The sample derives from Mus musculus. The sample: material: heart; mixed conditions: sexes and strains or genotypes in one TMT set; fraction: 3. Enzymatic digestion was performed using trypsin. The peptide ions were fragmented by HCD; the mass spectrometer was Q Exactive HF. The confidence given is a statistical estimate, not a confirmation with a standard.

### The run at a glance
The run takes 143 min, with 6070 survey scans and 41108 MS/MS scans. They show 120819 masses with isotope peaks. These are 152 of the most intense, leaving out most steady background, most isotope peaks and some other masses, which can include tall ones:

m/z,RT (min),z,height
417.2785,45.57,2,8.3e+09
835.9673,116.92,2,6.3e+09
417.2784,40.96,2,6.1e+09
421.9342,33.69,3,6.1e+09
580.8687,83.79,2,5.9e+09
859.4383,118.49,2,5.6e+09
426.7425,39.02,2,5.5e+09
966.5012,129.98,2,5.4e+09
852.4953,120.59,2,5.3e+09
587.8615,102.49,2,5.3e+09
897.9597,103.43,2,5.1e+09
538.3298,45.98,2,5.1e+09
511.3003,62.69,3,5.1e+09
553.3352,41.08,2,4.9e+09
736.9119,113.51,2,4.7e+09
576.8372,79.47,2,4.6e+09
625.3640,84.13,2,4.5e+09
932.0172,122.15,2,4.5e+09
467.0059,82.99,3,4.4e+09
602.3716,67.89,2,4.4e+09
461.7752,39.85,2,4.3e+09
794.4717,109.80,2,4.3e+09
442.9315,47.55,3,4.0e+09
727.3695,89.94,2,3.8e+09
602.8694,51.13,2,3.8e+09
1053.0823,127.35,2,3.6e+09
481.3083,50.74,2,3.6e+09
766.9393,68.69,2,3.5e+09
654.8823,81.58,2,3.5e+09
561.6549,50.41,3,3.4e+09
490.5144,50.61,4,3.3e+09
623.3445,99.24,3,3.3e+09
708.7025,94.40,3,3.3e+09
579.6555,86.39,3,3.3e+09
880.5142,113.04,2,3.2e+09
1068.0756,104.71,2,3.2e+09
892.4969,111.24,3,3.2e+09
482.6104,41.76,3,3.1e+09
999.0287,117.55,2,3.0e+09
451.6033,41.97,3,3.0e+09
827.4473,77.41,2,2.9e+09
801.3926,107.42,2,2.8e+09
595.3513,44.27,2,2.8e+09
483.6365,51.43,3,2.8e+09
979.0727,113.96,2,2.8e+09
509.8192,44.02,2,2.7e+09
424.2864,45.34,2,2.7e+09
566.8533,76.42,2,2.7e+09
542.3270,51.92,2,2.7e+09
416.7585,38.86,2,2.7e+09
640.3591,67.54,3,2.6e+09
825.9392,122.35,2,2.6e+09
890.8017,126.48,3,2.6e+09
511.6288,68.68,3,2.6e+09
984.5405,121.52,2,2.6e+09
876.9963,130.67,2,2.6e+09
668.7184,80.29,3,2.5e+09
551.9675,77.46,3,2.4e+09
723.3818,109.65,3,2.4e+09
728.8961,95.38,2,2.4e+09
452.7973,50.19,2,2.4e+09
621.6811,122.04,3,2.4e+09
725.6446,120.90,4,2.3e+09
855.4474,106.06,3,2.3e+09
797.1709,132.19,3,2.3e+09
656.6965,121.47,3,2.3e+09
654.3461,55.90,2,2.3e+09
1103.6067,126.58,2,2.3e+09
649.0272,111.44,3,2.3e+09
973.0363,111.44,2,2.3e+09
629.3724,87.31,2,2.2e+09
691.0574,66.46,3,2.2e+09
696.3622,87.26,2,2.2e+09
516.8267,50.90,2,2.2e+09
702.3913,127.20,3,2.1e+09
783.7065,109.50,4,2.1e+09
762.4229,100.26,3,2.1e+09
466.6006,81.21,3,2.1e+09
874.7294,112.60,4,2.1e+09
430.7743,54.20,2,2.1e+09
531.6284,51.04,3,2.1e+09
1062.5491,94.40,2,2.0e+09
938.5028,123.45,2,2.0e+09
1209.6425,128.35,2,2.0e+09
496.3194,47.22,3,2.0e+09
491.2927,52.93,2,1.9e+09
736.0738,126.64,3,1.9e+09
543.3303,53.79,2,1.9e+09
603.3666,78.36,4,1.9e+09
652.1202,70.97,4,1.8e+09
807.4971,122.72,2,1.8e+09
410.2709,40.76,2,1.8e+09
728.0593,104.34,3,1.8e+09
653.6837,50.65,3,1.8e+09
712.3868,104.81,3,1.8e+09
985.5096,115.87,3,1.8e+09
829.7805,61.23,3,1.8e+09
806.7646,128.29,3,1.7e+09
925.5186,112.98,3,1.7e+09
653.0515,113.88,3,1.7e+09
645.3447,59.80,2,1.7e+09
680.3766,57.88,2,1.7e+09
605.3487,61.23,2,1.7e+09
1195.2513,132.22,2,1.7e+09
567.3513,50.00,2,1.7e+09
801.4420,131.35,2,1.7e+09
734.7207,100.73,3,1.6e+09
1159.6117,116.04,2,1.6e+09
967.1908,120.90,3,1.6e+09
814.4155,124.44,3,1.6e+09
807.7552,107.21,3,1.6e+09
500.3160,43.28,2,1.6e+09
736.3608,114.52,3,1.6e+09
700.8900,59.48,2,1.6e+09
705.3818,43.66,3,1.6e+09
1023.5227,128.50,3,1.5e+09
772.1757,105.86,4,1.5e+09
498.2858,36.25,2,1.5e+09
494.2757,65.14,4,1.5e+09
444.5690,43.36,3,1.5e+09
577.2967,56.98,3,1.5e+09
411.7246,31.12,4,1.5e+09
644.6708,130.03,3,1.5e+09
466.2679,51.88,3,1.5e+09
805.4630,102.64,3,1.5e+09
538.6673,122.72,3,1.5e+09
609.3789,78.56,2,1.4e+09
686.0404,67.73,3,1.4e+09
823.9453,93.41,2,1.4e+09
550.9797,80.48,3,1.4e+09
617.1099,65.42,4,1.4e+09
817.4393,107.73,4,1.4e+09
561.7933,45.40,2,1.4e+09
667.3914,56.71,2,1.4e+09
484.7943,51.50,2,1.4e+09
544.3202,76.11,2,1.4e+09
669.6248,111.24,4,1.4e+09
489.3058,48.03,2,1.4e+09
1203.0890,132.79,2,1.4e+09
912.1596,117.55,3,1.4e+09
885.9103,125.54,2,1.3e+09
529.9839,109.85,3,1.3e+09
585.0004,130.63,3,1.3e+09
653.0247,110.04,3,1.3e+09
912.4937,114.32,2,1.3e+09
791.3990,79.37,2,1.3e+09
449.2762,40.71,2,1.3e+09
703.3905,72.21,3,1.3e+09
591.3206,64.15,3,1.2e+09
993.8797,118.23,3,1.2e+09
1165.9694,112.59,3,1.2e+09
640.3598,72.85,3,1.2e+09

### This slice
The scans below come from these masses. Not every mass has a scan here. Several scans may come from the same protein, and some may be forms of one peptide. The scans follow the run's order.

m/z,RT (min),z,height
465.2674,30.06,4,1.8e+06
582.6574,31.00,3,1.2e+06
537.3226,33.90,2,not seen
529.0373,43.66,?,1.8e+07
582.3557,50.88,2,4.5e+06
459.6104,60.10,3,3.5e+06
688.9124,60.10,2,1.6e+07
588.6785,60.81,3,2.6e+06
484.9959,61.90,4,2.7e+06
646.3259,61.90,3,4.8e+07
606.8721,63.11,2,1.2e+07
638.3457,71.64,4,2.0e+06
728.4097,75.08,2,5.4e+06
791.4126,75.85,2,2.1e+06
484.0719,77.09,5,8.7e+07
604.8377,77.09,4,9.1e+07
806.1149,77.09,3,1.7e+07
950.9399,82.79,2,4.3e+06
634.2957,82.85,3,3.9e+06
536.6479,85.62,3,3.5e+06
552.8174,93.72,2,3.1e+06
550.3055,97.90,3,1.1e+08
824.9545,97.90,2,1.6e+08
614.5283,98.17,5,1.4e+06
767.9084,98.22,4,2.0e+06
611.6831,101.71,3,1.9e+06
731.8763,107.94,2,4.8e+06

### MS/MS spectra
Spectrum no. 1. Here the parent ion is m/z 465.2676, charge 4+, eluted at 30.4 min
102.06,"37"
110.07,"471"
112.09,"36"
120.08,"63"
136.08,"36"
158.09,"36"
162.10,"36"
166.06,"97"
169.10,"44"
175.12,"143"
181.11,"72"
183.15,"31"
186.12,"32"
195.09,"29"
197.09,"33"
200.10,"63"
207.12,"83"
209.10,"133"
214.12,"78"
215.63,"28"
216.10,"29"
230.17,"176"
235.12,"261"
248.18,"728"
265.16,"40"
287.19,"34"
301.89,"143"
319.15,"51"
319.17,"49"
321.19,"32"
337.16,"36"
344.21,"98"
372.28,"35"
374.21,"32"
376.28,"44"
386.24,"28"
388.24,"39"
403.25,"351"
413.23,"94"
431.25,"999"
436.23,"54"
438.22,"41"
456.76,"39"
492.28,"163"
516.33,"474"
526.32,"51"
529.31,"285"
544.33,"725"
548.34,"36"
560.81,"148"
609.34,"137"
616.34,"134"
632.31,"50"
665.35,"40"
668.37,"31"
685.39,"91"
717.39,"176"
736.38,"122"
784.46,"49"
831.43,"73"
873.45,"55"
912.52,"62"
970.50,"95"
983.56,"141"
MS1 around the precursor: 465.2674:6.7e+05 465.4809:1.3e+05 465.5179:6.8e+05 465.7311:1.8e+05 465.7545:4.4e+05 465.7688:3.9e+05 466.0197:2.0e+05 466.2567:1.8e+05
Call: no reliable match

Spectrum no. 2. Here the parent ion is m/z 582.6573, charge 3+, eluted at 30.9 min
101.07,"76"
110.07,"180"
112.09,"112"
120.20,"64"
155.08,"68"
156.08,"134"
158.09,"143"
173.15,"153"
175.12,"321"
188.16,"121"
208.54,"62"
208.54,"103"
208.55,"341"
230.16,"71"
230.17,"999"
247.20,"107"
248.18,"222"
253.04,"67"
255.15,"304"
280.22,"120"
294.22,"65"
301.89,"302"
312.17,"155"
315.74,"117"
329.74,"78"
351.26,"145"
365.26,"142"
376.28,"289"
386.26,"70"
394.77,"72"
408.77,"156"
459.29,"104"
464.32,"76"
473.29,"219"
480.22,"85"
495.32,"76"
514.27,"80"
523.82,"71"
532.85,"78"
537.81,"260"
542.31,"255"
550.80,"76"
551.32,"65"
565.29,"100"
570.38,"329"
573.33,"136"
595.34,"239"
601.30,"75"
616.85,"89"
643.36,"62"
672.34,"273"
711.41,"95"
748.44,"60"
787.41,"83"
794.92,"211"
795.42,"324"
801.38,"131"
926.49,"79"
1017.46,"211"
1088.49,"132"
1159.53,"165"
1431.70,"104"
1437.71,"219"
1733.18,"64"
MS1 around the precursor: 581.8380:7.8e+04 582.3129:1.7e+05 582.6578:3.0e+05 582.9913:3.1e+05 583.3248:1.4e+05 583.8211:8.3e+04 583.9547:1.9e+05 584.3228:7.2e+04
Call: (tmt)-K(tmt)AASEEASGQGPR
Match probability: 0.99
Source protein: SH2 domain-containing protein 4A (Sh2d4a, Q9D7V1)
Peak identities: 101.07 = Q immonium, 112.09 = R-NH3 immonium, 158.09 = y1-NH3, 175.12 = y1, 230.17 = tag ion, 255.15 = y2-NH3, 294.22 = b1^2, 312.17 = y3-NH3, 329.74 = b2^2, 365.26 = b3^2, 408.77 = b4^2, 473.29 = b5^2, 514.27 = y5, 537.81 = b6^2, 573.33 = b7^2, 601.30 = y6, 616.85 = b8^2, 672.34 = y7, 801.38 = y8, 1017.46 = y10, 1088.49 = y11, 1159.53 = y12

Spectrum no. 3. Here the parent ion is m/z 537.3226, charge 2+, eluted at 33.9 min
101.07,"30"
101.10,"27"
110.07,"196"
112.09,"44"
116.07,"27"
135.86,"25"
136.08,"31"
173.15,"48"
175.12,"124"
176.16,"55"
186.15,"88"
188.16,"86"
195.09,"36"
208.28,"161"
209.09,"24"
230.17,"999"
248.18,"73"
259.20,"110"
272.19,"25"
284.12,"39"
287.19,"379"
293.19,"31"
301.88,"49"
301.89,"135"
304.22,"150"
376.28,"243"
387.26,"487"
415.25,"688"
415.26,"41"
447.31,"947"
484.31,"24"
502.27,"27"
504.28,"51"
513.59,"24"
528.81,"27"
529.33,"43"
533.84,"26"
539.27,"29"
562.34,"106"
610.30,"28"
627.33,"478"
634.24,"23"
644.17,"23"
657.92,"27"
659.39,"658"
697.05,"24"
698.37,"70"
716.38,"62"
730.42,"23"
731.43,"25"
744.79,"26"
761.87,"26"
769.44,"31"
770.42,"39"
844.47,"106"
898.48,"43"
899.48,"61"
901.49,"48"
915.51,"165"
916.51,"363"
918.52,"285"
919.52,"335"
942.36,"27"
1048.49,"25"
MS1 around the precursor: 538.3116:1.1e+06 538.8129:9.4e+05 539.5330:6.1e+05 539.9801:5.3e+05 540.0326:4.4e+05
Call: (tmt)-GAGPDAK(tmt)
Match probability: 0.95
Source protein: Period circadian protein homolog 3 (Per3, O70361)
Peak identities: 230.17 = tag ion, 259.20 = a1, 284.12 = internal PDA, 287.19 = b1, 376.28 = y1, 387.26 = a3, 415.25 = b3, 447.31 = y2, 528.81 = parent-NH3^2, 562.34 = y3, 627.33 = b5, 659.39 = y4, 698.37 = b6, 769.44 = y6-H2O, 770.42 = y6-NH3

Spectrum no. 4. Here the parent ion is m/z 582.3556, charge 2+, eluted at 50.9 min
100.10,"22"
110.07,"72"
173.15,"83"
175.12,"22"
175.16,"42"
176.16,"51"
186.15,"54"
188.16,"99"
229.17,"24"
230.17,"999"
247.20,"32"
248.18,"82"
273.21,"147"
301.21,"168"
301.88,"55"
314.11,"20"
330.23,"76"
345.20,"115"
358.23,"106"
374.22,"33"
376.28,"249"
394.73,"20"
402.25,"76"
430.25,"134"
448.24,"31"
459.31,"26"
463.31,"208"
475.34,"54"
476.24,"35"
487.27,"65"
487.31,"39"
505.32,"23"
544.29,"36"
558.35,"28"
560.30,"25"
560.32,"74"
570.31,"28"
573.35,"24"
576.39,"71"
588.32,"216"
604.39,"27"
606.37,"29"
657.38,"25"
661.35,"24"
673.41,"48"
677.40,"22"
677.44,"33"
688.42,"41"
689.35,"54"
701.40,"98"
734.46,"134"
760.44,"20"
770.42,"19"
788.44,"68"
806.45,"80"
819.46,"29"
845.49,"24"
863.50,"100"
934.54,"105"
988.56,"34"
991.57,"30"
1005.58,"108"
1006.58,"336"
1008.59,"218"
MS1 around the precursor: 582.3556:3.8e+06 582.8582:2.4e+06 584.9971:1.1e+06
Call: (tmt)-SGLATEK(tmt)
Match probability: 0.90
Source protein: Cytoskeleton-associated protein 5 (Ckap5, A2AGT5)
Peak identities: 230.17 = tag ion, 374.22 = b2, 376.28 = y1, 459.31 = a3, 487.31 = b3, 505.32 = y2, 558.35 = b4, 573.35 = parent-H2O^2, 606.37 = y3, 677.40 = y4, 760.44 = a6, 770.42 = b6-H2O, 788.44 = b6

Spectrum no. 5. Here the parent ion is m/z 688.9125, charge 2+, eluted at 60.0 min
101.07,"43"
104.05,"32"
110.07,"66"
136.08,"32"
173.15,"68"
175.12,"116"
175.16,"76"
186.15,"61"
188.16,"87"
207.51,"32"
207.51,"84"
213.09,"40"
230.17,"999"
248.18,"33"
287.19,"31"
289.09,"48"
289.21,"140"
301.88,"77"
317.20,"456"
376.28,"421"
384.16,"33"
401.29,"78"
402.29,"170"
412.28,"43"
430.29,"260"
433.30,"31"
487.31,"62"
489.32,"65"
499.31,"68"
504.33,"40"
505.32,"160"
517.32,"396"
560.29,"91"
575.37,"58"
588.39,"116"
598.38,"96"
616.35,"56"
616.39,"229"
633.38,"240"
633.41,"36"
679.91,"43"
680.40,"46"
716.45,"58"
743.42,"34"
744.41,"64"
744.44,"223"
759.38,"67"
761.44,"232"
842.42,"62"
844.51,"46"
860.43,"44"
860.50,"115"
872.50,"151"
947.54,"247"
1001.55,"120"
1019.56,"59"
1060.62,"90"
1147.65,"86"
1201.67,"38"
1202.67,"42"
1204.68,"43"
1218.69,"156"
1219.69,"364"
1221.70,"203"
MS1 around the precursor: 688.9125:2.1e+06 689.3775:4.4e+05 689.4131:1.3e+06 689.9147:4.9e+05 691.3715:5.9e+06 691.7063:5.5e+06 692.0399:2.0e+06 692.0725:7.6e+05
Call: (tmt)-SISVQQEK(tmt)
Match probability: 0.99
Source protein: ATP synthase peripheral stalk subunit b, mitochondrial (Atp5pb, Q9CQQ7)
Peak identities: 101.07 = Q immonium, 230.17 = tag ion, 289.21 = a1, 317.20 = b1, 376.28 = y1, 402.29 = a2, 412.28 = b2-H2O, 430.29 = b2, 487.31 = y2-H2O, 489.32 = a3, 499.31 = b3-H2O, 505.32 = y2, 517.32 = b3, 588.39 = a4, 598.38 = b4-H2O, 616.35 = y3-NH3, 616.39 = b4, 633.38 = y3, 679.91 = parent-H2O^2, 680.40 = parent-NH3^2, 716.45 = a5, 743.42 = y4-H2O, 744.41 = y4-NH3, 744.44 = b5, 761.44 = y4, 844.51 = a6, 860.50 = y5, 872.50 = b6, 947.54 = y6, 1001.55 = b7, 1060.62 = y7

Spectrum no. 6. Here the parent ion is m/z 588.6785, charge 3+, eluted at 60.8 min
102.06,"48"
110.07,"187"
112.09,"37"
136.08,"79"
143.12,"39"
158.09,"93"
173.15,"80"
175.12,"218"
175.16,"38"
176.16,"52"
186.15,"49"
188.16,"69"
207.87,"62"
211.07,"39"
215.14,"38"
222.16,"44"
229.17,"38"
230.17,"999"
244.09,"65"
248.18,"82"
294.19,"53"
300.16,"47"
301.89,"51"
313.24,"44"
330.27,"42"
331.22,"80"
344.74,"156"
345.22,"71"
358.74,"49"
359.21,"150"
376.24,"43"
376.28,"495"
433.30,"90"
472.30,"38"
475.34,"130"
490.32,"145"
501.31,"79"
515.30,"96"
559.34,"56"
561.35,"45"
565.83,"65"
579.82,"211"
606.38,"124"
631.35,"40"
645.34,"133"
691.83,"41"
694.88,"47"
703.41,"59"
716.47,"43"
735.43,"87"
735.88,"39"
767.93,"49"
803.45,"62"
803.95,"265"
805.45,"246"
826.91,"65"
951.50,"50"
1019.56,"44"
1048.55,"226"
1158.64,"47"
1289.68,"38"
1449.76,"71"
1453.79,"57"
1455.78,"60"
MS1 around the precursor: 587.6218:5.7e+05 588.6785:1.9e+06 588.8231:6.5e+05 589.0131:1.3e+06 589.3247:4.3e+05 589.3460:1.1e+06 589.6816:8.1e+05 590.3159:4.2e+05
Call: (tmt)-EK(tmt)PSEEMVK(tmt)
Match probability: 0.99
Source protein: Integrator complex subunit 3 (Ints3, Q7TPD0)
Peak identities: 102.06 = E immonium, 230.17 = tag ion, 331.22 = a1, 358.74 = b2^2, 359.21 = b1, 376.28 = y1, 475.34 = y2, 515.30 = b5^2, 579.82 = b6^2, 606.38 = y3, 645.34 = b7^2, 694.88 = b8^2, 703.41 = y8^2, 716.47 = b2, 735.43 = y4, 951.50 = y6, 1048.55 = y7, 1158.64 = b6, 1289.68 = b7

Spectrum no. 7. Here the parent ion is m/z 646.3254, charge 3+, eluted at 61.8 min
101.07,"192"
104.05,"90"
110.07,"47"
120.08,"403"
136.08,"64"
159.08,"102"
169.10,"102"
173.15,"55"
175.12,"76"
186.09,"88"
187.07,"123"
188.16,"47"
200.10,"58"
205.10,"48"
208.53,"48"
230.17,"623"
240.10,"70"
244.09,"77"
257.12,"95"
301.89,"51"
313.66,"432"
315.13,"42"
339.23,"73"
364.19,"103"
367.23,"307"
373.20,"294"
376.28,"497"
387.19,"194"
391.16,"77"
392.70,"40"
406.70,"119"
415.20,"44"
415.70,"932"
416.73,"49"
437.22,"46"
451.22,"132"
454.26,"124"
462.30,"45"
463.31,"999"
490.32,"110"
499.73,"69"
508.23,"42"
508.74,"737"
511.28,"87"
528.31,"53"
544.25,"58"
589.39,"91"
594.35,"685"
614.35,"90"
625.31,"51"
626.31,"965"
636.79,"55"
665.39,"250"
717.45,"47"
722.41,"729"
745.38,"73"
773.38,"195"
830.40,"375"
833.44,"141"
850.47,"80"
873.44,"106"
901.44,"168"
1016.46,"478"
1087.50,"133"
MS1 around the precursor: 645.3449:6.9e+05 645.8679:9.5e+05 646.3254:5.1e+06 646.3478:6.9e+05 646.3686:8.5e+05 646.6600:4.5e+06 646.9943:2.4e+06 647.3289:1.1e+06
Call: (tmt)-HSGDFGADAQGAMSK(tmt)
Match probability: 0.99
Source protein: Myoglobin (Mb, P04247)
Peak identities: 101.07 = Q immonium, 104.05 = M immonium, 110.07 = H immonium, 120.08 = F immonium, 159.08 = internal AD-CO, 186.09 = internal QG, 187.07 = internal AD, 200.10 = internal AQ, 205.10 = internal FG, 230.17 = tag ion, 244.09 = internal GAD, 257.12 = internal AQG, 313.66 = b4^2, 315.13 = internal DAQ, 339.23 = a1, 367.23 = b1, 376.28 = y1, 387.19 = b5^2, 391.16 = internal DFGA, 406.70 = b6-H2O^2, 415.70 = b6^2, 416.73 = y6-H2O^2, 451.22 = b7^2, 454.26 = b2, 463.31 = y2, 499.73 = b8-H2O^2, 508.74 = b8^2, 511.28 = b3, 544.25 = b9^2, 594.35 = y3, 626.31 = b4, 636.79 = b11^2, 665.39 = y4, 722.41 = y5, 745.38 = a5, 773.38 = b5, 830.40 = b6, 833.44 = y6-NH3, 850.47 = y6, 873.44 = a7, 901.44 = b7, 1016.46 = b8, 1087.50 = b9

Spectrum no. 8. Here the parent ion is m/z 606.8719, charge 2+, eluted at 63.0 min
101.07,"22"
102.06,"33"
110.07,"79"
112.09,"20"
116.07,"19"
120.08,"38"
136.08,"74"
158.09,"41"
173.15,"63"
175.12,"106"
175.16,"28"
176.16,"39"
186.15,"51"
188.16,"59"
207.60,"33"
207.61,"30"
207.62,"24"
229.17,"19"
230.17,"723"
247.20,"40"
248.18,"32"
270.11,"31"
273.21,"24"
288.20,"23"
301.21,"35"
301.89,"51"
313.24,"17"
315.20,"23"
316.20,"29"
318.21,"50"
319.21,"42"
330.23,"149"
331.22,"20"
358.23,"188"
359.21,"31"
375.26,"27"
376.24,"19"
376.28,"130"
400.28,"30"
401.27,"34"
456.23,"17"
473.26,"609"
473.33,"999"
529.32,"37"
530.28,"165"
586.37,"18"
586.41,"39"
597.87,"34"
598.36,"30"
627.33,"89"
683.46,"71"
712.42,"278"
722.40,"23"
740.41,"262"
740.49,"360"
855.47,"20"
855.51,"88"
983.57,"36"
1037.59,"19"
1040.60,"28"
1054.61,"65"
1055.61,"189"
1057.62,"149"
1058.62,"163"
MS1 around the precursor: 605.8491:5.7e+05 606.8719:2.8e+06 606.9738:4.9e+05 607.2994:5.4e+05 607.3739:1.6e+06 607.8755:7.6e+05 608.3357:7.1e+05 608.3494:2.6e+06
Call: (tmt)-QDGPLPK(tmt)
Match probability: 0.99
Source protein: Vesicle-associated membrane protein-associated protein A (Vapa, Q9WV55)
Peak identities: 101.07 = Q immonium, 230.17 = tag ion, 270.11 = internal DGP, 330.23 = a1, 358.23 = b1, 376.28 = y1, 456.23 = b2-NH3, 473.26 = b2, 473.33 = y2, 530.28 = b3, 586.41 = y3, 597.87 = parent-H2O^2, 598.36 = parent-NH3^2, 627.33 = b4, 683.46 = y4, 712.42 = a5, 722.40 = b5-H2O, 740.41 = b5, 740.49 = y5, 855.51 = y6

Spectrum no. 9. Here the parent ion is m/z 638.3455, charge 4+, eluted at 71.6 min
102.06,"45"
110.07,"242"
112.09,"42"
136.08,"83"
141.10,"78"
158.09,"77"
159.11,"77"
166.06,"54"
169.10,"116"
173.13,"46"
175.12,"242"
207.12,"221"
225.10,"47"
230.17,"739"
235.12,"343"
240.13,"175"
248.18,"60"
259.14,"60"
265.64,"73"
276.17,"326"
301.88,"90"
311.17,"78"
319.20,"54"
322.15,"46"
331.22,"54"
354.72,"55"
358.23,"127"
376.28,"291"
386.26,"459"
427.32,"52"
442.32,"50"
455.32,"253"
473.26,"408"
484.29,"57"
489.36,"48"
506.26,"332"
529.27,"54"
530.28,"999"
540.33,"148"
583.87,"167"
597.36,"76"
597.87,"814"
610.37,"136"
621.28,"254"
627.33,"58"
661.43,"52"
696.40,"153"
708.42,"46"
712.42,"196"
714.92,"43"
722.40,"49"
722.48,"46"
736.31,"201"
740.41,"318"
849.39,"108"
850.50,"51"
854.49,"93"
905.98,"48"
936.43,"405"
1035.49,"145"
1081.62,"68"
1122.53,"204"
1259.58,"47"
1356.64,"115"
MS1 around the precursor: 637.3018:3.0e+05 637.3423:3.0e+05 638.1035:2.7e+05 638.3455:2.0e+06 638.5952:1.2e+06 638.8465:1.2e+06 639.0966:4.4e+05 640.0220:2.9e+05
Against scan 8, the neutral mass is about 1337.62 Da heavier. Shared peaks include scan 8's b1, b2, b3, b4 and b5.
Call: (tmt)-QDGPLPK(tmt)PHSVSLN(deam)DTETR
Match probability: 0.99
Source protein: Vesicle-associated membrane protein-associated protein A (Vapa, Q9WV55)
Peak identities: 102.06 = E immonium, 110.07 = H immonium, 112.09 = R-NH3 immonium, 158.09 = y1-NH3, 175.12 = y1, 207.12 = internal PH-CO, 225.10 = internal HS, 230.17 = tag ion, 235.12 = internal PH, 259.14 = y2-NH3, 276.17 = y2, 322.15 = internal PHS, 358.23 = b1, 427.32 = internal PK(tmt)-CO, 455.32 = internal PK(tmt), 473.26 = b2, 506.26 = y4, 530.28 = b3, 597.87 = b7^2, 621.28 = y5, 627.33 = b4, 712.42 = a5, 714.92 = b9^2, 722.40 = b5-H2O, 736.31 = y6, 740.41 = b5, 849.39 = y7, 905.98 = y14^2, 936.43 = y8, 1035.49 = y9, 1122.53 = y10, 1259.58 = y11, 1356.64 = y12

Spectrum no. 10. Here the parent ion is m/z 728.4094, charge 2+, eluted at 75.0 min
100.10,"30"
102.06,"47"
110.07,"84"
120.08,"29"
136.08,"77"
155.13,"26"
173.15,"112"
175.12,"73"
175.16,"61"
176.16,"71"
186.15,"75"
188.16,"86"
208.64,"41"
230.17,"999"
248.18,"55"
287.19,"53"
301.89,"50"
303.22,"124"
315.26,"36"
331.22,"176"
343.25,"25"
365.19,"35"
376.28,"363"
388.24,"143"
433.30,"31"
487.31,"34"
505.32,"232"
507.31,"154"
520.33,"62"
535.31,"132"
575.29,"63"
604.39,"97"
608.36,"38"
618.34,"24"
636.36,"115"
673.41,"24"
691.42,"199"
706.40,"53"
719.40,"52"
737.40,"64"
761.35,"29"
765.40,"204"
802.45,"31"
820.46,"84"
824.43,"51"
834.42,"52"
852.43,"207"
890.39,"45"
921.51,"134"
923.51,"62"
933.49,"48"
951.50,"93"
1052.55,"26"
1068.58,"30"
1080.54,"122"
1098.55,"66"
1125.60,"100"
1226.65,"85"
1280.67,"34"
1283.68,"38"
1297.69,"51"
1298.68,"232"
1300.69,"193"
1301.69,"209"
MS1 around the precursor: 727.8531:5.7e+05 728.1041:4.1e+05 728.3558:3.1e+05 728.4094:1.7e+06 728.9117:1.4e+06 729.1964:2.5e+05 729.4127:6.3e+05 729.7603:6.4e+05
Call: (tmt)-TGFTESVEK(tmt)
Match probability: 0.99
Source protein: Pericentriolar material 1 protein (Pcm1, Q9R0L6)
Peak identities: 102.06 = E immonium, 120.08 = F immonium, 230.17 = tag ion, 303.22 = a1, 331.22 = b1, 376.28 = y1, 388.24 = b2, 487.31 = y2-H2O, 505.32 = y2, 507.31 = a3, 535.31 = b3, 604.39 = y3, 608.36 = a4, 618.34 = b4-H2O, 636.36 = b4, 673.41 = y4-H2O, 691.42 = y4, 719.40 = parent-H2O^2, 737.40 = a5, 765.40 = b5, 802.45 = y5-H2O, 820.46 = y5, 824.43 = a6, 834.42 = b6-H2O, 852.43 = b6, 921.51 = y6, 923.51 = a7, 933.49 = b7-H2O, 951.50 = b7, 1052.55 = a8, 1068.58 = y7, 1080.54 = b8, 1125.60 = y8

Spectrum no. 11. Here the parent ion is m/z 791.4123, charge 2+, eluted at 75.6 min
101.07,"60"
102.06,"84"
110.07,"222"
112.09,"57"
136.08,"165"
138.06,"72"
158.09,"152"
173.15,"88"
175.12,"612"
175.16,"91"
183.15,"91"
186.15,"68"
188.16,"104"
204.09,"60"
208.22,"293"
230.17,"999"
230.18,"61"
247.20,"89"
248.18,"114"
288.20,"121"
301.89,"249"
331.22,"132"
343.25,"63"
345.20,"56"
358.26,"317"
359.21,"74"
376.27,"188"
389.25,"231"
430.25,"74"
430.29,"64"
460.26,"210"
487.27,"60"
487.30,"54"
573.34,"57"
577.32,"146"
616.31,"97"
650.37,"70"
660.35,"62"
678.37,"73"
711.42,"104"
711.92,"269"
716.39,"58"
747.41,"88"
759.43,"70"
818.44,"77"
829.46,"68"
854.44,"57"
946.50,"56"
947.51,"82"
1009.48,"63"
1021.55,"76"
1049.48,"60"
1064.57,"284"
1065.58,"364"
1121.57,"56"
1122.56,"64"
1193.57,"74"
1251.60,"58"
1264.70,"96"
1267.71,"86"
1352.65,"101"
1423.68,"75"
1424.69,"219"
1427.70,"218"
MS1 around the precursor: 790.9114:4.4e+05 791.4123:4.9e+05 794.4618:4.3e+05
Call: (tmt)-TEISSAQMDTIR via the M+1 peak
Match probability: 0.99
Source protein: SH2 domain-containing protein 4A (Sh2d4a, Q9D7V1)
Peak identities: 101.07 = Q immonium, 102.06 = E immonium, 112.09 = R-NH3 immonium, 158.09 = y1-NH3, 175.12 = y1, 230.17 = tag ion, 288.20 = y2, 331.22 = b1, 389.25 = y3, 460.26 = b2, 573.34 = b3, 747.41 = b5, 818.44 = b6, 946.50 = b7, 947.51 = b7 iso1, 1121.57 = y10, 1122.56 = y10 iso1

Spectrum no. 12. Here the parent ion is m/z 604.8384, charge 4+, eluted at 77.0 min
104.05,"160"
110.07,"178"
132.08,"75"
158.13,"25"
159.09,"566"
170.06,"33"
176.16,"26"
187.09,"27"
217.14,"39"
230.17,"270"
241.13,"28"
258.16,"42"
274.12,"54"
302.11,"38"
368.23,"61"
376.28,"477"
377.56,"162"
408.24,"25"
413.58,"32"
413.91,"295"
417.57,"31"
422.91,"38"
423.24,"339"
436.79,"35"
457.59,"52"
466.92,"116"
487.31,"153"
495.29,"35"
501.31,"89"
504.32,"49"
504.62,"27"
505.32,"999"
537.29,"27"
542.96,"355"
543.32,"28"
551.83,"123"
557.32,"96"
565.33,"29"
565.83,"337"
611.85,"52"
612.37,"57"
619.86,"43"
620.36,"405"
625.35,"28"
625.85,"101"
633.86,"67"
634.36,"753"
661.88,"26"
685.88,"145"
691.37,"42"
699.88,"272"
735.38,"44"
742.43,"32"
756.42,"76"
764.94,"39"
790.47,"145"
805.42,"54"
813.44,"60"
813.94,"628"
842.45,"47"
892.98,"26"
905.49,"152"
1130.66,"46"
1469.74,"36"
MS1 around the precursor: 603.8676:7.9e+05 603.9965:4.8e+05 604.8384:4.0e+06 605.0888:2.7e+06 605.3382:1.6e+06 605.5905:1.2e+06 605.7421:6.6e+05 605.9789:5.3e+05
Call: (tmt)-RK(tmt)EEEHMIDWVEK(tmt)
Match probability: 0.99
Source protein: ATP synthase peripheral stalk subunit b, mitochondrial (Atp5pb, Q9CQQ7)
Peak identities: 104.05 = M immonium, 110.07 = H immonium, 159.09 = W immonium, 230.17 = tag ion, 274.12 = internal DW-CO, 302.11 = internal DW, 376.28 = y1, 377.56 = b5^3, 423.24 = b6^3, 436.79 = b3^2, 466.92 = b7^3, 487.31 = y2-H2O, 501.31 = b4^2, 504.62 = b8^3, 505.32 = y2, 542.96 = b9^3, 557.32 = b5-NH3^2, 565.83 = b5^2, 625.35 = b6-H2O^2, 625.85 = b6-NH3^2, 634.36 = b6^2, 691.37 = b7-NH3^2, 699.88 = b7^2, 756.42 = b8^2, 790.47 = y4, 805.42 = b9-NH3^2, 813.94 = b9^2, 905.49 = y5, 1130.66 = b5

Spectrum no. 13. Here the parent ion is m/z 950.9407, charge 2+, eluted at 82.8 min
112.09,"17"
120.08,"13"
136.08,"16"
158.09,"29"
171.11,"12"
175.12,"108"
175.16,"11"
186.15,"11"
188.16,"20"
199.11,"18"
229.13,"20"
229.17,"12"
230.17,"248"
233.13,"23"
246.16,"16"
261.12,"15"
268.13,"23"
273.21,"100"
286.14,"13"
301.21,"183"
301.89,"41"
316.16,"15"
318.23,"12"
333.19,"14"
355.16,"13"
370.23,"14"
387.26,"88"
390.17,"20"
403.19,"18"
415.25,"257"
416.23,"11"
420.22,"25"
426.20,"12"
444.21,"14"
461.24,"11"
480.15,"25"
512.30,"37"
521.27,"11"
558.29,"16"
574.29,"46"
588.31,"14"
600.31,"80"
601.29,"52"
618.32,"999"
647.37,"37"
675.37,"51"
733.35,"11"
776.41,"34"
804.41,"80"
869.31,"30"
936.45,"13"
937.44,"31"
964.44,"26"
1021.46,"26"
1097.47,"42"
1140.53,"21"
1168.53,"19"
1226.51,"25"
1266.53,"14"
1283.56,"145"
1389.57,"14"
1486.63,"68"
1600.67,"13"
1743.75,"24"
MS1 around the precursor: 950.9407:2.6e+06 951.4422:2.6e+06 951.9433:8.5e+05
Call: (tmt)-ANPYEC(cam)GFDPTSSAR
Match probability: 0.99
Source protein: NADH-ubiquinone oxidoreductase chain 3 (mt-Nd3, P03899)
Peak identities: 112.09 = R-NH3 immonium, 120.08 = F immonium, 136.08 = Y immonium, 158.09 = y1-NH3, 171.11 = internal PT-CO, 175.12 = y1, 199.11 = internal PT, 229.13 = y2-NH3, 230.17 = tag ion, 233.13 = internal PY-CO, 246.16 = y2, 261.12 = internal PY, 268.13 = internal PTS-H2O, 273.21 = a1, 286.14 = internal PTS, 301.21 = b1, 316.16 = y3-NH3, 333.19 = y3, 387.26 = a2, 390.17 = internal PYE, 403.19 = y4-NH3, 415.25 = b2, 420.22 = y4, 444.21 = internal PTSSA, 480.15 = internal C(cam)GFD, 512.30 = b3, 521.27 = y5, 600.31 = y6-H2O, 601.29 = y6-NH3, 618.32 = y6, 647.37 = a4, 675.37 = b4, 733.35 = y7, 776.41 = a5, 804.41 = b5, 936.45 = a6, 937.44 = y9, 964.44 = b6, 1021.46 = b7, 1097.47 = y10, 1140.53 = a8, 1168.53 = b8, 1226.51 = y11, 1266.53 = b9-NH3, 1283.56 = b9, 1389.57 = y12, 1486.63 = y13, 1600.67 = y14

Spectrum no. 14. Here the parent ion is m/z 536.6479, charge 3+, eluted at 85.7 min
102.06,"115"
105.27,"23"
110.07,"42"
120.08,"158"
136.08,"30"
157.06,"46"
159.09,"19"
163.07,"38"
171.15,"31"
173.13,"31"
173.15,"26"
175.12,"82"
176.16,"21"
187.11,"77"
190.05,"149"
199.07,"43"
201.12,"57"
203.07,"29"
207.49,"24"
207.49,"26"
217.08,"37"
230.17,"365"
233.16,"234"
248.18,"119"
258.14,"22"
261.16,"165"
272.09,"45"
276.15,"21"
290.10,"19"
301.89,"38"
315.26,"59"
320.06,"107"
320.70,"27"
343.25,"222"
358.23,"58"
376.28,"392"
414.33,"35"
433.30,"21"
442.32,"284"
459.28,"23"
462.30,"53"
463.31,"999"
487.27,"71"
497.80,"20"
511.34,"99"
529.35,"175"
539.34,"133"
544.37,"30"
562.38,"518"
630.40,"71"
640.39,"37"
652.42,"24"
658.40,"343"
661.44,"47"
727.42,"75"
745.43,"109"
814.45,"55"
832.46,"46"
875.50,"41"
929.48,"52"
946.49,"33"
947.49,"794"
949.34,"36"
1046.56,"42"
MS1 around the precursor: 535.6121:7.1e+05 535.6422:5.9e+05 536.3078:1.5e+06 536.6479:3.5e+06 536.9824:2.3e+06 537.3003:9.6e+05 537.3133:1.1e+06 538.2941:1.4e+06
Call: (tmt)-LVSESSDVVSK(tmt)
Match probability: 0.99
Source protein: Keratin, type II cytoskeletal 8 (Krt8, P11679) (or a close relative)
Peak identities: 102.06 = E immonium, 187.11 = internal VS, 199.07 = internal SE-H2O, 203.07 = internal SD, 217.08 = internal SE, 230.17 = tag ion, 272.09 = internal SSD-H2O, 290.10 = internal SSD, 315.26 = a1, 343.25 = b1, 376.28 = y1, 414.33 = a2, 442.32 = b2, 463.31 = y2, 511.34 = b3-H2O, 529.35 = b3, 544.37 = y3-H2O, 562.38 = y3, 630.40 = a4, 640.39 = b4-H2O, 658.40 = b4, 661.44 = y4, 727.42 = b5-H2O, 745.43 = b5, 814.45 = b6-H2O, 832.46 = b6, 929.48 = b7-H2O, 947.49 = b7, 1046.56 = b8

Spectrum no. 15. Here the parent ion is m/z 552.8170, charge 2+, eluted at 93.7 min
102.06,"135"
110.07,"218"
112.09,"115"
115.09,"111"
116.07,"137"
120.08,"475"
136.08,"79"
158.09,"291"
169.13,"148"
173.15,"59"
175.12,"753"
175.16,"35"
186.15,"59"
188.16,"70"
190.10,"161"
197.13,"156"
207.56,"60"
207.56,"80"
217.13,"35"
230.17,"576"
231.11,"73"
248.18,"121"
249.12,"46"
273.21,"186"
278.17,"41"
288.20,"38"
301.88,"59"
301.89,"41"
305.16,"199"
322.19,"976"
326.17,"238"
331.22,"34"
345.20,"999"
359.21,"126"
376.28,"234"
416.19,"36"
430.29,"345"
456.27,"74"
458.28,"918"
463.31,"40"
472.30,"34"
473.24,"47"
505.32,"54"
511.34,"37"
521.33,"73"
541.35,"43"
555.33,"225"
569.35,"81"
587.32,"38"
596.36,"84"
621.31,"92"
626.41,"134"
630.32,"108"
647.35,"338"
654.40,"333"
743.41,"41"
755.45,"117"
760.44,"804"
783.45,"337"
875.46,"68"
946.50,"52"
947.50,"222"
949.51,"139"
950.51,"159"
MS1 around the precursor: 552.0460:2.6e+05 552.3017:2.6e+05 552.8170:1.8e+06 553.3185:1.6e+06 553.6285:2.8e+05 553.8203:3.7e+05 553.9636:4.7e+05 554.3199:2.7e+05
Call: (tmt)-DIPVEFR
Match probability: 0.99
Source protein: Inter-alpha-trypsin inhibitor heavy chain H5 (Itih5, Q8BJD1)
Peak identities: 102.06 = E immonium, 112.09 = R-NH3 immonium, 120.08 = F immonium, 158.09 = y1-NH3, 169.13 = internal PV-CO, 175.12 = y1, 197.13 = internal PV, 230.17 = tag ion, 305.16 = y2-NH3, 322.19 = y2, 326.17 = internal PVE, 345.20 = b1, 430.29 = a2, 458.28 = b2, 473.24 = internal PVEF, 555.33 = b3, 626.41 = a4, 630.32 = y5-NH3, 647.35 = y5, 654.40 = b4, 743.41 = y6-NH3, 755.45 = a5, 760.44 = y6, 783.45 = b5

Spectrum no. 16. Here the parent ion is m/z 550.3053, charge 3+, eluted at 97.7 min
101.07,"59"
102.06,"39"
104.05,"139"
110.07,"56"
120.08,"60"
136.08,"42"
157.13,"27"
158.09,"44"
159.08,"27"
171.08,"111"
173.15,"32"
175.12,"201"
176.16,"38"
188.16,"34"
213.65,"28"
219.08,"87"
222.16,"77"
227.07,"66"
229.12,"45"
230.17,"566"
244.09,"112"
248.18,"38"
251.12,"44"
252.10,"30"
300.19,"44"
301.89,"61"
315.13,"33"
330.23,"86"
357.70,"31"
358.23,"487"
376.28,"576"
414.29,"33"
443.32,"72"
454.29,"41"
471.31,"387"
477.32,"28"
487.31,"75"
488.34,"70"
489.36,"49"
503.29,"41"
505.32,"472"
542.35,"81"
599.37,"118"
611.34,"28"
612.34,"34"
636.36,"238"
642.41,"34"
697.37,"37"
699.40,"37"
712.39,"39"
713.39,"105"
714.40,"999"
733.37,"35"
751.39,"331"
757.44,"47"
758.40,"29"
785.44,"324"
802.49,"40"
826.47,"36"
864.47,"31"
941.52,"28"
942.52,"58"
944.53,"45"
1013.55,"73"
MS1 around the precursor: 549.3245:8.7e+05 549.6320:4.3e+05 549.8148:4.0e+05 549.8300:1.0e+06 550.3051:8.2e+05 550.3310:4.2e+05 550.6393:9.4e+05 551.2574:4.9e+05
Call: (tmt)-QIQDAIDMEK(tmt)
Match probability: 0.99
Source protein: ATP synthase peripheral stalk subunit b, mitochondrial (Atp5pb, Q9CQQ7)
Peak identities: 101.07 = Q immonium, 102.06 = E immonium, 104.05 = M immonium, 229.12 = internal ID, 230.17 = tag ion, 244.09 = internal QD, 315.13 = internal QDA, 330.23 = a1, 358.23 = b1, 376.28 = y1, 443.32 = a2, 454.29 = b2-NH3, 471.31 = b2, 487.31 = y2-H2O, 505.32 = y2, 599.37 = b3, 636.36 = y3, 697.37 = b4-NH3, 714.40 = b4, 733.37 = y4-H2O, 751.39 = y4, 757.44 = a5, 785.44 = b5, 864.47 = y5, 1013.55 = b7

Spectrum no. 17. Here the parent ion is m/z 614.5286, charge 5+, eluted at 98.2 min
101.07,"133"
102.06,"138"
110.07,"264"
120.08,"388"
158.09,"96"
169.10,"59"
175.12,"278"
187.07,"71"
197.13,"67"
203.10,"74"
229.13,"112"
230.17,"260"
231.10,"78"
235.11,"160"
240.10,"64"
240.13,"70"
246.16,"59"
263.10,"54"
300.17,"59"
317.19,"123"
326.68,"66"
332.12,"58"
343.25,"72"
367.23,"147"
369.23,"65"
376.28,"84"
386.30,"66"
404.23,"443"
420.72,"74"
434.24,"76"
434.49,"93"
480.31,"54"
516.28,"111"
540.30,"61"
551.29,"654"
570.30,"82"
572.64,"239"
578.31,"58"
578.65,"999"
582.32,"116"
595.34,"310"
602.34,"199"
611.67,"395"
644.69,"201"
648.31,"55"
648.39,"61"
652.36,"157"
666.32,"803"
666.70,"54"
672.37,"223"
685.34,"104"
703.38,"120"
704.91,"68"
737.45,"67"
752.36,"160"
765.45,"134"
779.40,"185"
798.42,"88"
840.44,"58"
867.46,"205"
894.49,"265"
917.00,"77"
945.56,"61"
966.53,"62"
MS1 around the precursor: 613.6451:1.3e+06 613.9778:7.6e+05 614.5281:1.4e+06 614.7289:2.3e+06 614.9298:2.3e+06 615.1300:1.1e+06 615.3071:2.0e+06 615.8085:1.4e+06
Call: (tmt)-HLDGIEHTK(tmt)EDVVTEQIDFSAAR
Match probability: 0.99
Source protein: PALM2-AKAP2 fusion protein (Pakap, O54931)
Peak identities: 101.07 = Q immonium, 102.06 = E immonium, 110.07 = H immonium, 120.08 = F immonium, 158.09 = y1-NH3, 175.12 = y1, 203.10 = internal TE-CO, 229.13 = y2-NH3, 230.17 = tag ion, 231.10 = internal TE, 235.11 = internal FS, 246.16 = y2, 263.10 = internal DF, 300.17 = y3-NH3, 317.19 = y3, 326.68 = b4^2, 367.23 = b1, 404.23 = y4, 480.31 = b2, 516.28 = b7^2, 540.30 = b10^3, 551.29 = y5, 578.65 = b11^3, 595.34 = b3, 602.34 = internal K(tmt)ED, 611.67 = b12^3, 644.69 = b13^3, 648.31 = y6-H2O, 652.36 = b4, 666.32 = y6, 703.38 = internal TK(tmt)ED, 737.45 = a5, 765.45 = b5, 779.40 = y7, 867.46 = b11^2, 894.49 = b6, 917.00 = b12^2, 966.53 = b13^2

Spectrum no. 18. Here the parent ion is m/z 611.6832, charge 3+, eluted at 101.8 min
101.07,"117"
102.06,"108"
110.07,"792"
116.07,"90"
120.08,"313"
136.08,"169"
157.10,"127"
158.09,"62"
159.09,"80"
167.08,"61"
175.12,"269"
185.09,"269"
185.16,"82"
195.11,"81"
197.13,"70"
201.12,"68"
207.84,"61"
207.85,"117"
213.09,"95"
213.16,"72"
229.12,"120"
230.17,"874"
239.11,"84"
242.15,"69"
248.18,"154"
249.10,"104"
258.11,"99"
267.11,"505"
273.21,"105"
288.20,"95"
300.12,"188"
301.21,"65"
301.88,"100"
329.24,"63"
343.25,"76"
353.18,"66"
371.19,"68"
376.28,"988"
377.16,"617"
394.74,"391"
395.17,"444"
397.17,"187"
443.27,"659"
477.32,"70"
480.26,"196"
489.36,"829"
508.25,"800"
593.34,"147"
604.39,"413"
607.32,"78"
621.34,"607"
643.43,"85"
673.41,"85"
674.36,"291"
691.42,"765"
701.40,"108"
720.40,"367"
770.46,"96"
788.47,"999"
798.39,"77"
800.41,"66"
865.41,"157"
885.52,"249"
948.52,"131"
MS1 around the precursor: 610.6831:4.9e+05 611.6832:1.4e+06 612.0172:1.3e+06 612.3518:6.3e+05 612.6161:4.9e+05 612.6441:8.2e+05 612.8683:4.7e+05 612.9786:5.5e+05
Call: HEQILVLDPPSDLK(tmt)
Match probability: 0.99
Source protein: Vesicle-associated membrane protein-associated protein A (Vapa, Q9WV55)
Peak identities: 101.07 = Q immonium, 102.06 = E immonium, 110.07 = H immonium, 157.10 = internal PS-CO, 167.08 = internal PS-H2O, 185.09 = internal PS, 185.16 = internal LV-CO, 195.11 = internal PP, 201.12 = internal LD-CO, 213.09 = internal DP, 213.16 = internal LV, 229.12 = internal LD, 230.17 = tag ion, 239.11 = a2, 242.15 = internal QI, 249.10 = b2-H2O, 258.11 = internal EQ, 267.11 = b2, 300.12 = internal PSD, 353.18 = internal EQI-H2O, 371.19 = internal EQI, 376.28 = y1, 377.16 = b3-H2O, 394.74 = y5^2, 395.17 = b3, 397.17 = internal DPPS, 443.27 = y6^2, 480.26 = a4, 489.36 = y2, 508.25 = b4, 593.34 = a5, 604.39 = y3, 621.34 = b5, 673.41 = y4-H2O, 691.42 = y4, 720.40 = b6, 770.46 = y5-H2O, 788.47 = y5, 885.52 = y6, 948.52 = b8

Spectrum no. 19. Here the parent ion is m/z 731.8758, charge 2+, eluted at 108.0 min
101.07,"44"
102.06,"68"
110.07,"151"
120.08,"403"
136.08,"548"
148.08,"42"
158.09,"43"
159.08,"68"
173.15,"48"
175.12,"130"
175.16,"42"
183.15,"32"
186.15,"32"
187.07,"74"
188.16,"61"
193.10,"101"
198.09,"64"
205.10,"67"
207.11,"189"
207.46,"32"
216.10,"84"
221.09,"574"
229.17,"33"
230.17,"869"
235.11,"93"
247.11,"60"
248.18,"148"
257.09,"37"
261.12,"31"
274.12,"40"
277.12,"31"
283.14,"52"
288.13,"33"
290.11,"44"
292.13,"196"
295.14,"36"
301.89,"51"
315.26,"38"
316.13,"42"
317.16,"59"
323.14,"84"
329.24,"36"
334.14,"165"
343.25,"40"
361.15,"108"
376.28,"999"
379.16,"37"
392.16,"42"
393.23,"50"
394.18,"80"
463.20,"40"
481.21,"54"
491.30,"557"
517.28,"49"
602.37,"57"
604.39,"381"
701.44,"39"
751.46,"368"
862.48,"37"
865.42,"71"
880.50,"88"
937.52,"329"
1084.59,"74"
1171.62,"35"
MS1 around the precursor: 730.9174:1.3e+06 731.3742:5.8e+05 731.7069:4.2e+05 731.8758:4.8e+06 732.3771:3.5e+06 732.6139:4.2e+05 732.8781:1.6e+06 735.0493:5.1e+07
Call: YGASFGEFIDK(tmt)
Match probability: 0.99
Source protein: ATP synthase peripheral stalk subunit b, mitochondrial (Atp5pb, Q9CQQ7)
Peak identities: 102.06 = E immonium, 120.08 = F immonium, 136.08 = Y immonium, 159.08 = internal AS, 187.07 = internal GE, 193.10 = a2, 198.09 = internal GAS-H2O, 205.10 = internal FG, 207.11 = internal SF-CO, 216.10 = internal GAS, 221.09 = b2, 230.17 = tag ion, 235.11 = internal SF, 274.12 = b3-H2O, 277.12 = internal EF, 292.13 = b3, 316.13 = internal FGE-H2O, 334.14 = internal FGE, 361.15 = b4-H2O, 376.28 = y1, 379.16 = b4, 481.21 = internal FGEF, 491.30 = y2, 604.39 = y3, 751.46 = y4, 862.48 = y5-H2O, 880.50 = y5, 937.52 = y6, 1084.59 = y7, 1171.62 = y8

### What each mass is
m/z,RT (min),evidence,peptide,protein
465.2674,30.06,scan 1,unassigned,-
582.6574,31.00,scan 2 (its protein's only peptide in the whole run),(tmt)-K(tmt)AASEEASGQGPR,Sh2d4a (rests on one peptide)
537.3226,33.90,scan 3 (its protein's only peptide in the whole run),(tmt)-GAGPDAK(tmt),Per3 (rests on one peptide)
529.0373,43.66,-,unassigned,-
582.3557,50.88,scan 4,(tmt)-SGLATEK(tmt),Ckap5
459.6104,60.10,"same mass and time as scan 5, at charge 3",(tmt)-SISVQQEK(tmt),Atp5pb
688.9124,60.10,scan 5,(tmt)-SISVQQEK(tmt),Atp5pb
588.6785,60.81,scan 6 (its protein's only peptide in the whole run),(tmt)-EK(tmt)PSEEMVK(tmt),Ints3 (rests on one peptide)
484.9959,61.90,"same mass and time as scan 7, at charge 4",(tmt)-HSGDFGADAQGAMSK(tmt),Mb
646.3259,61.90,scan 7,(tmt)-HSGDFGADAQGAMSK(tmt),Mb
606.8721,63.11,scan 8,(tmt)-QDGPLPK(tmt),Vapa
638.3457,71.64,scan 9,(tmt)-QDGPLPK(tmt)PHSVSLN(deam)DTETR,Vapa
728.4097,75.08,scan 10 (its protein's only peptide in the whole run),(tmt)-TGFTESVEK(tmt),Pcm1 (rests on one peptide)
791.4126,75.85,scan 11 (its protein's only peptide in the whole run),(tmt)-TEISSAQMDTIR via the M+1 peak,Sh2d4a (rests on one peptide)
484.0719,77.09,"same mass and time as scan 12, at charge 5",(tmt)-RK(tmt)EEEHMIDWVEK(tmt),Atp5pb
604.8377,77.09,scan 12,(tmt)-RK(tmt)EEEHMIDWVEK(tmt),Atp5pb
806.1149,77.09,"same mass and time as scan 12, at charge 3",(tmt)-RK(tmt)EEEHMIDWVEK(tmt),Atp5pb
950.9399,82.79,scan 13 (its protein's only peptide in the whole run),(tmt)-ANPYEC(cam)GFDPTSSAR,mt-Nd3 (rests on one peptide)
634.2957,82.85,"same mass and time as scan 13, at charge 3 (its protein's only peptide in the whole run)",(tmt)-ANPYEC(cam)GFDPTSSAR,mt-Nd3 (rests on one peptide)
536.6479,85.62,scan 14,(tmt)-LVSESSDVVSK(tmt),Krt8 (or a close relative)
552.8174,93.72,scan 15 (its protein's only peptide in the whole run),(tmt)-DIPVEFR,Itih5 (rests on one peptide)
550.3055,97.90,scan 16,(tmt)-QIQDAIDMEK(tmt),Atp5pb
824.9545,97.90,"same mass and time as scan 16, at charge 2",(tmt)-QIQDAIDMEK(tmt),Atp5pb
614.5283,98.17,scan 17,(tmt)-HLDGIEHTK(tmt)EDVVTEQIDFSAAR,Pakap
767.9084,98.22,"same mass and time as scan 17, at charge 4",(tmt)-HLDGIEHTK(tmt)EDVVTEQIDFSAAR,Pakap
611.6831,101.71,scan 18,HEQILVLDPPSDLK(tmt),Vapa
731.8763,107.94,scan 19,YGASFGEFIDK(tmt),Atp5pb

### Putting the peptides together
- Scans 2 and 11: 2 peptides of SH2 domain-containing protein 4A (Sh2d4a, Q9D7V1). These scans cover residues 147-159 and 281-292 of its 421 residues.
- Scans 5, 12, 16 and 19: 4 peptides of ATP synthase peripheral stalk subunit b, mitochondrial (Atp5pb, Q9CQQ7). These scans cover residues 116-126, 145-154, 209-221 and 226-233 of its 256 residues.
- Scans 8, 9 and 18: 3 peptides of Vesicle-associated membrane protein-associated protein A (Vapa, Q9WV55). These scans cover residues 11-24 and 155-173 of its 249 residues.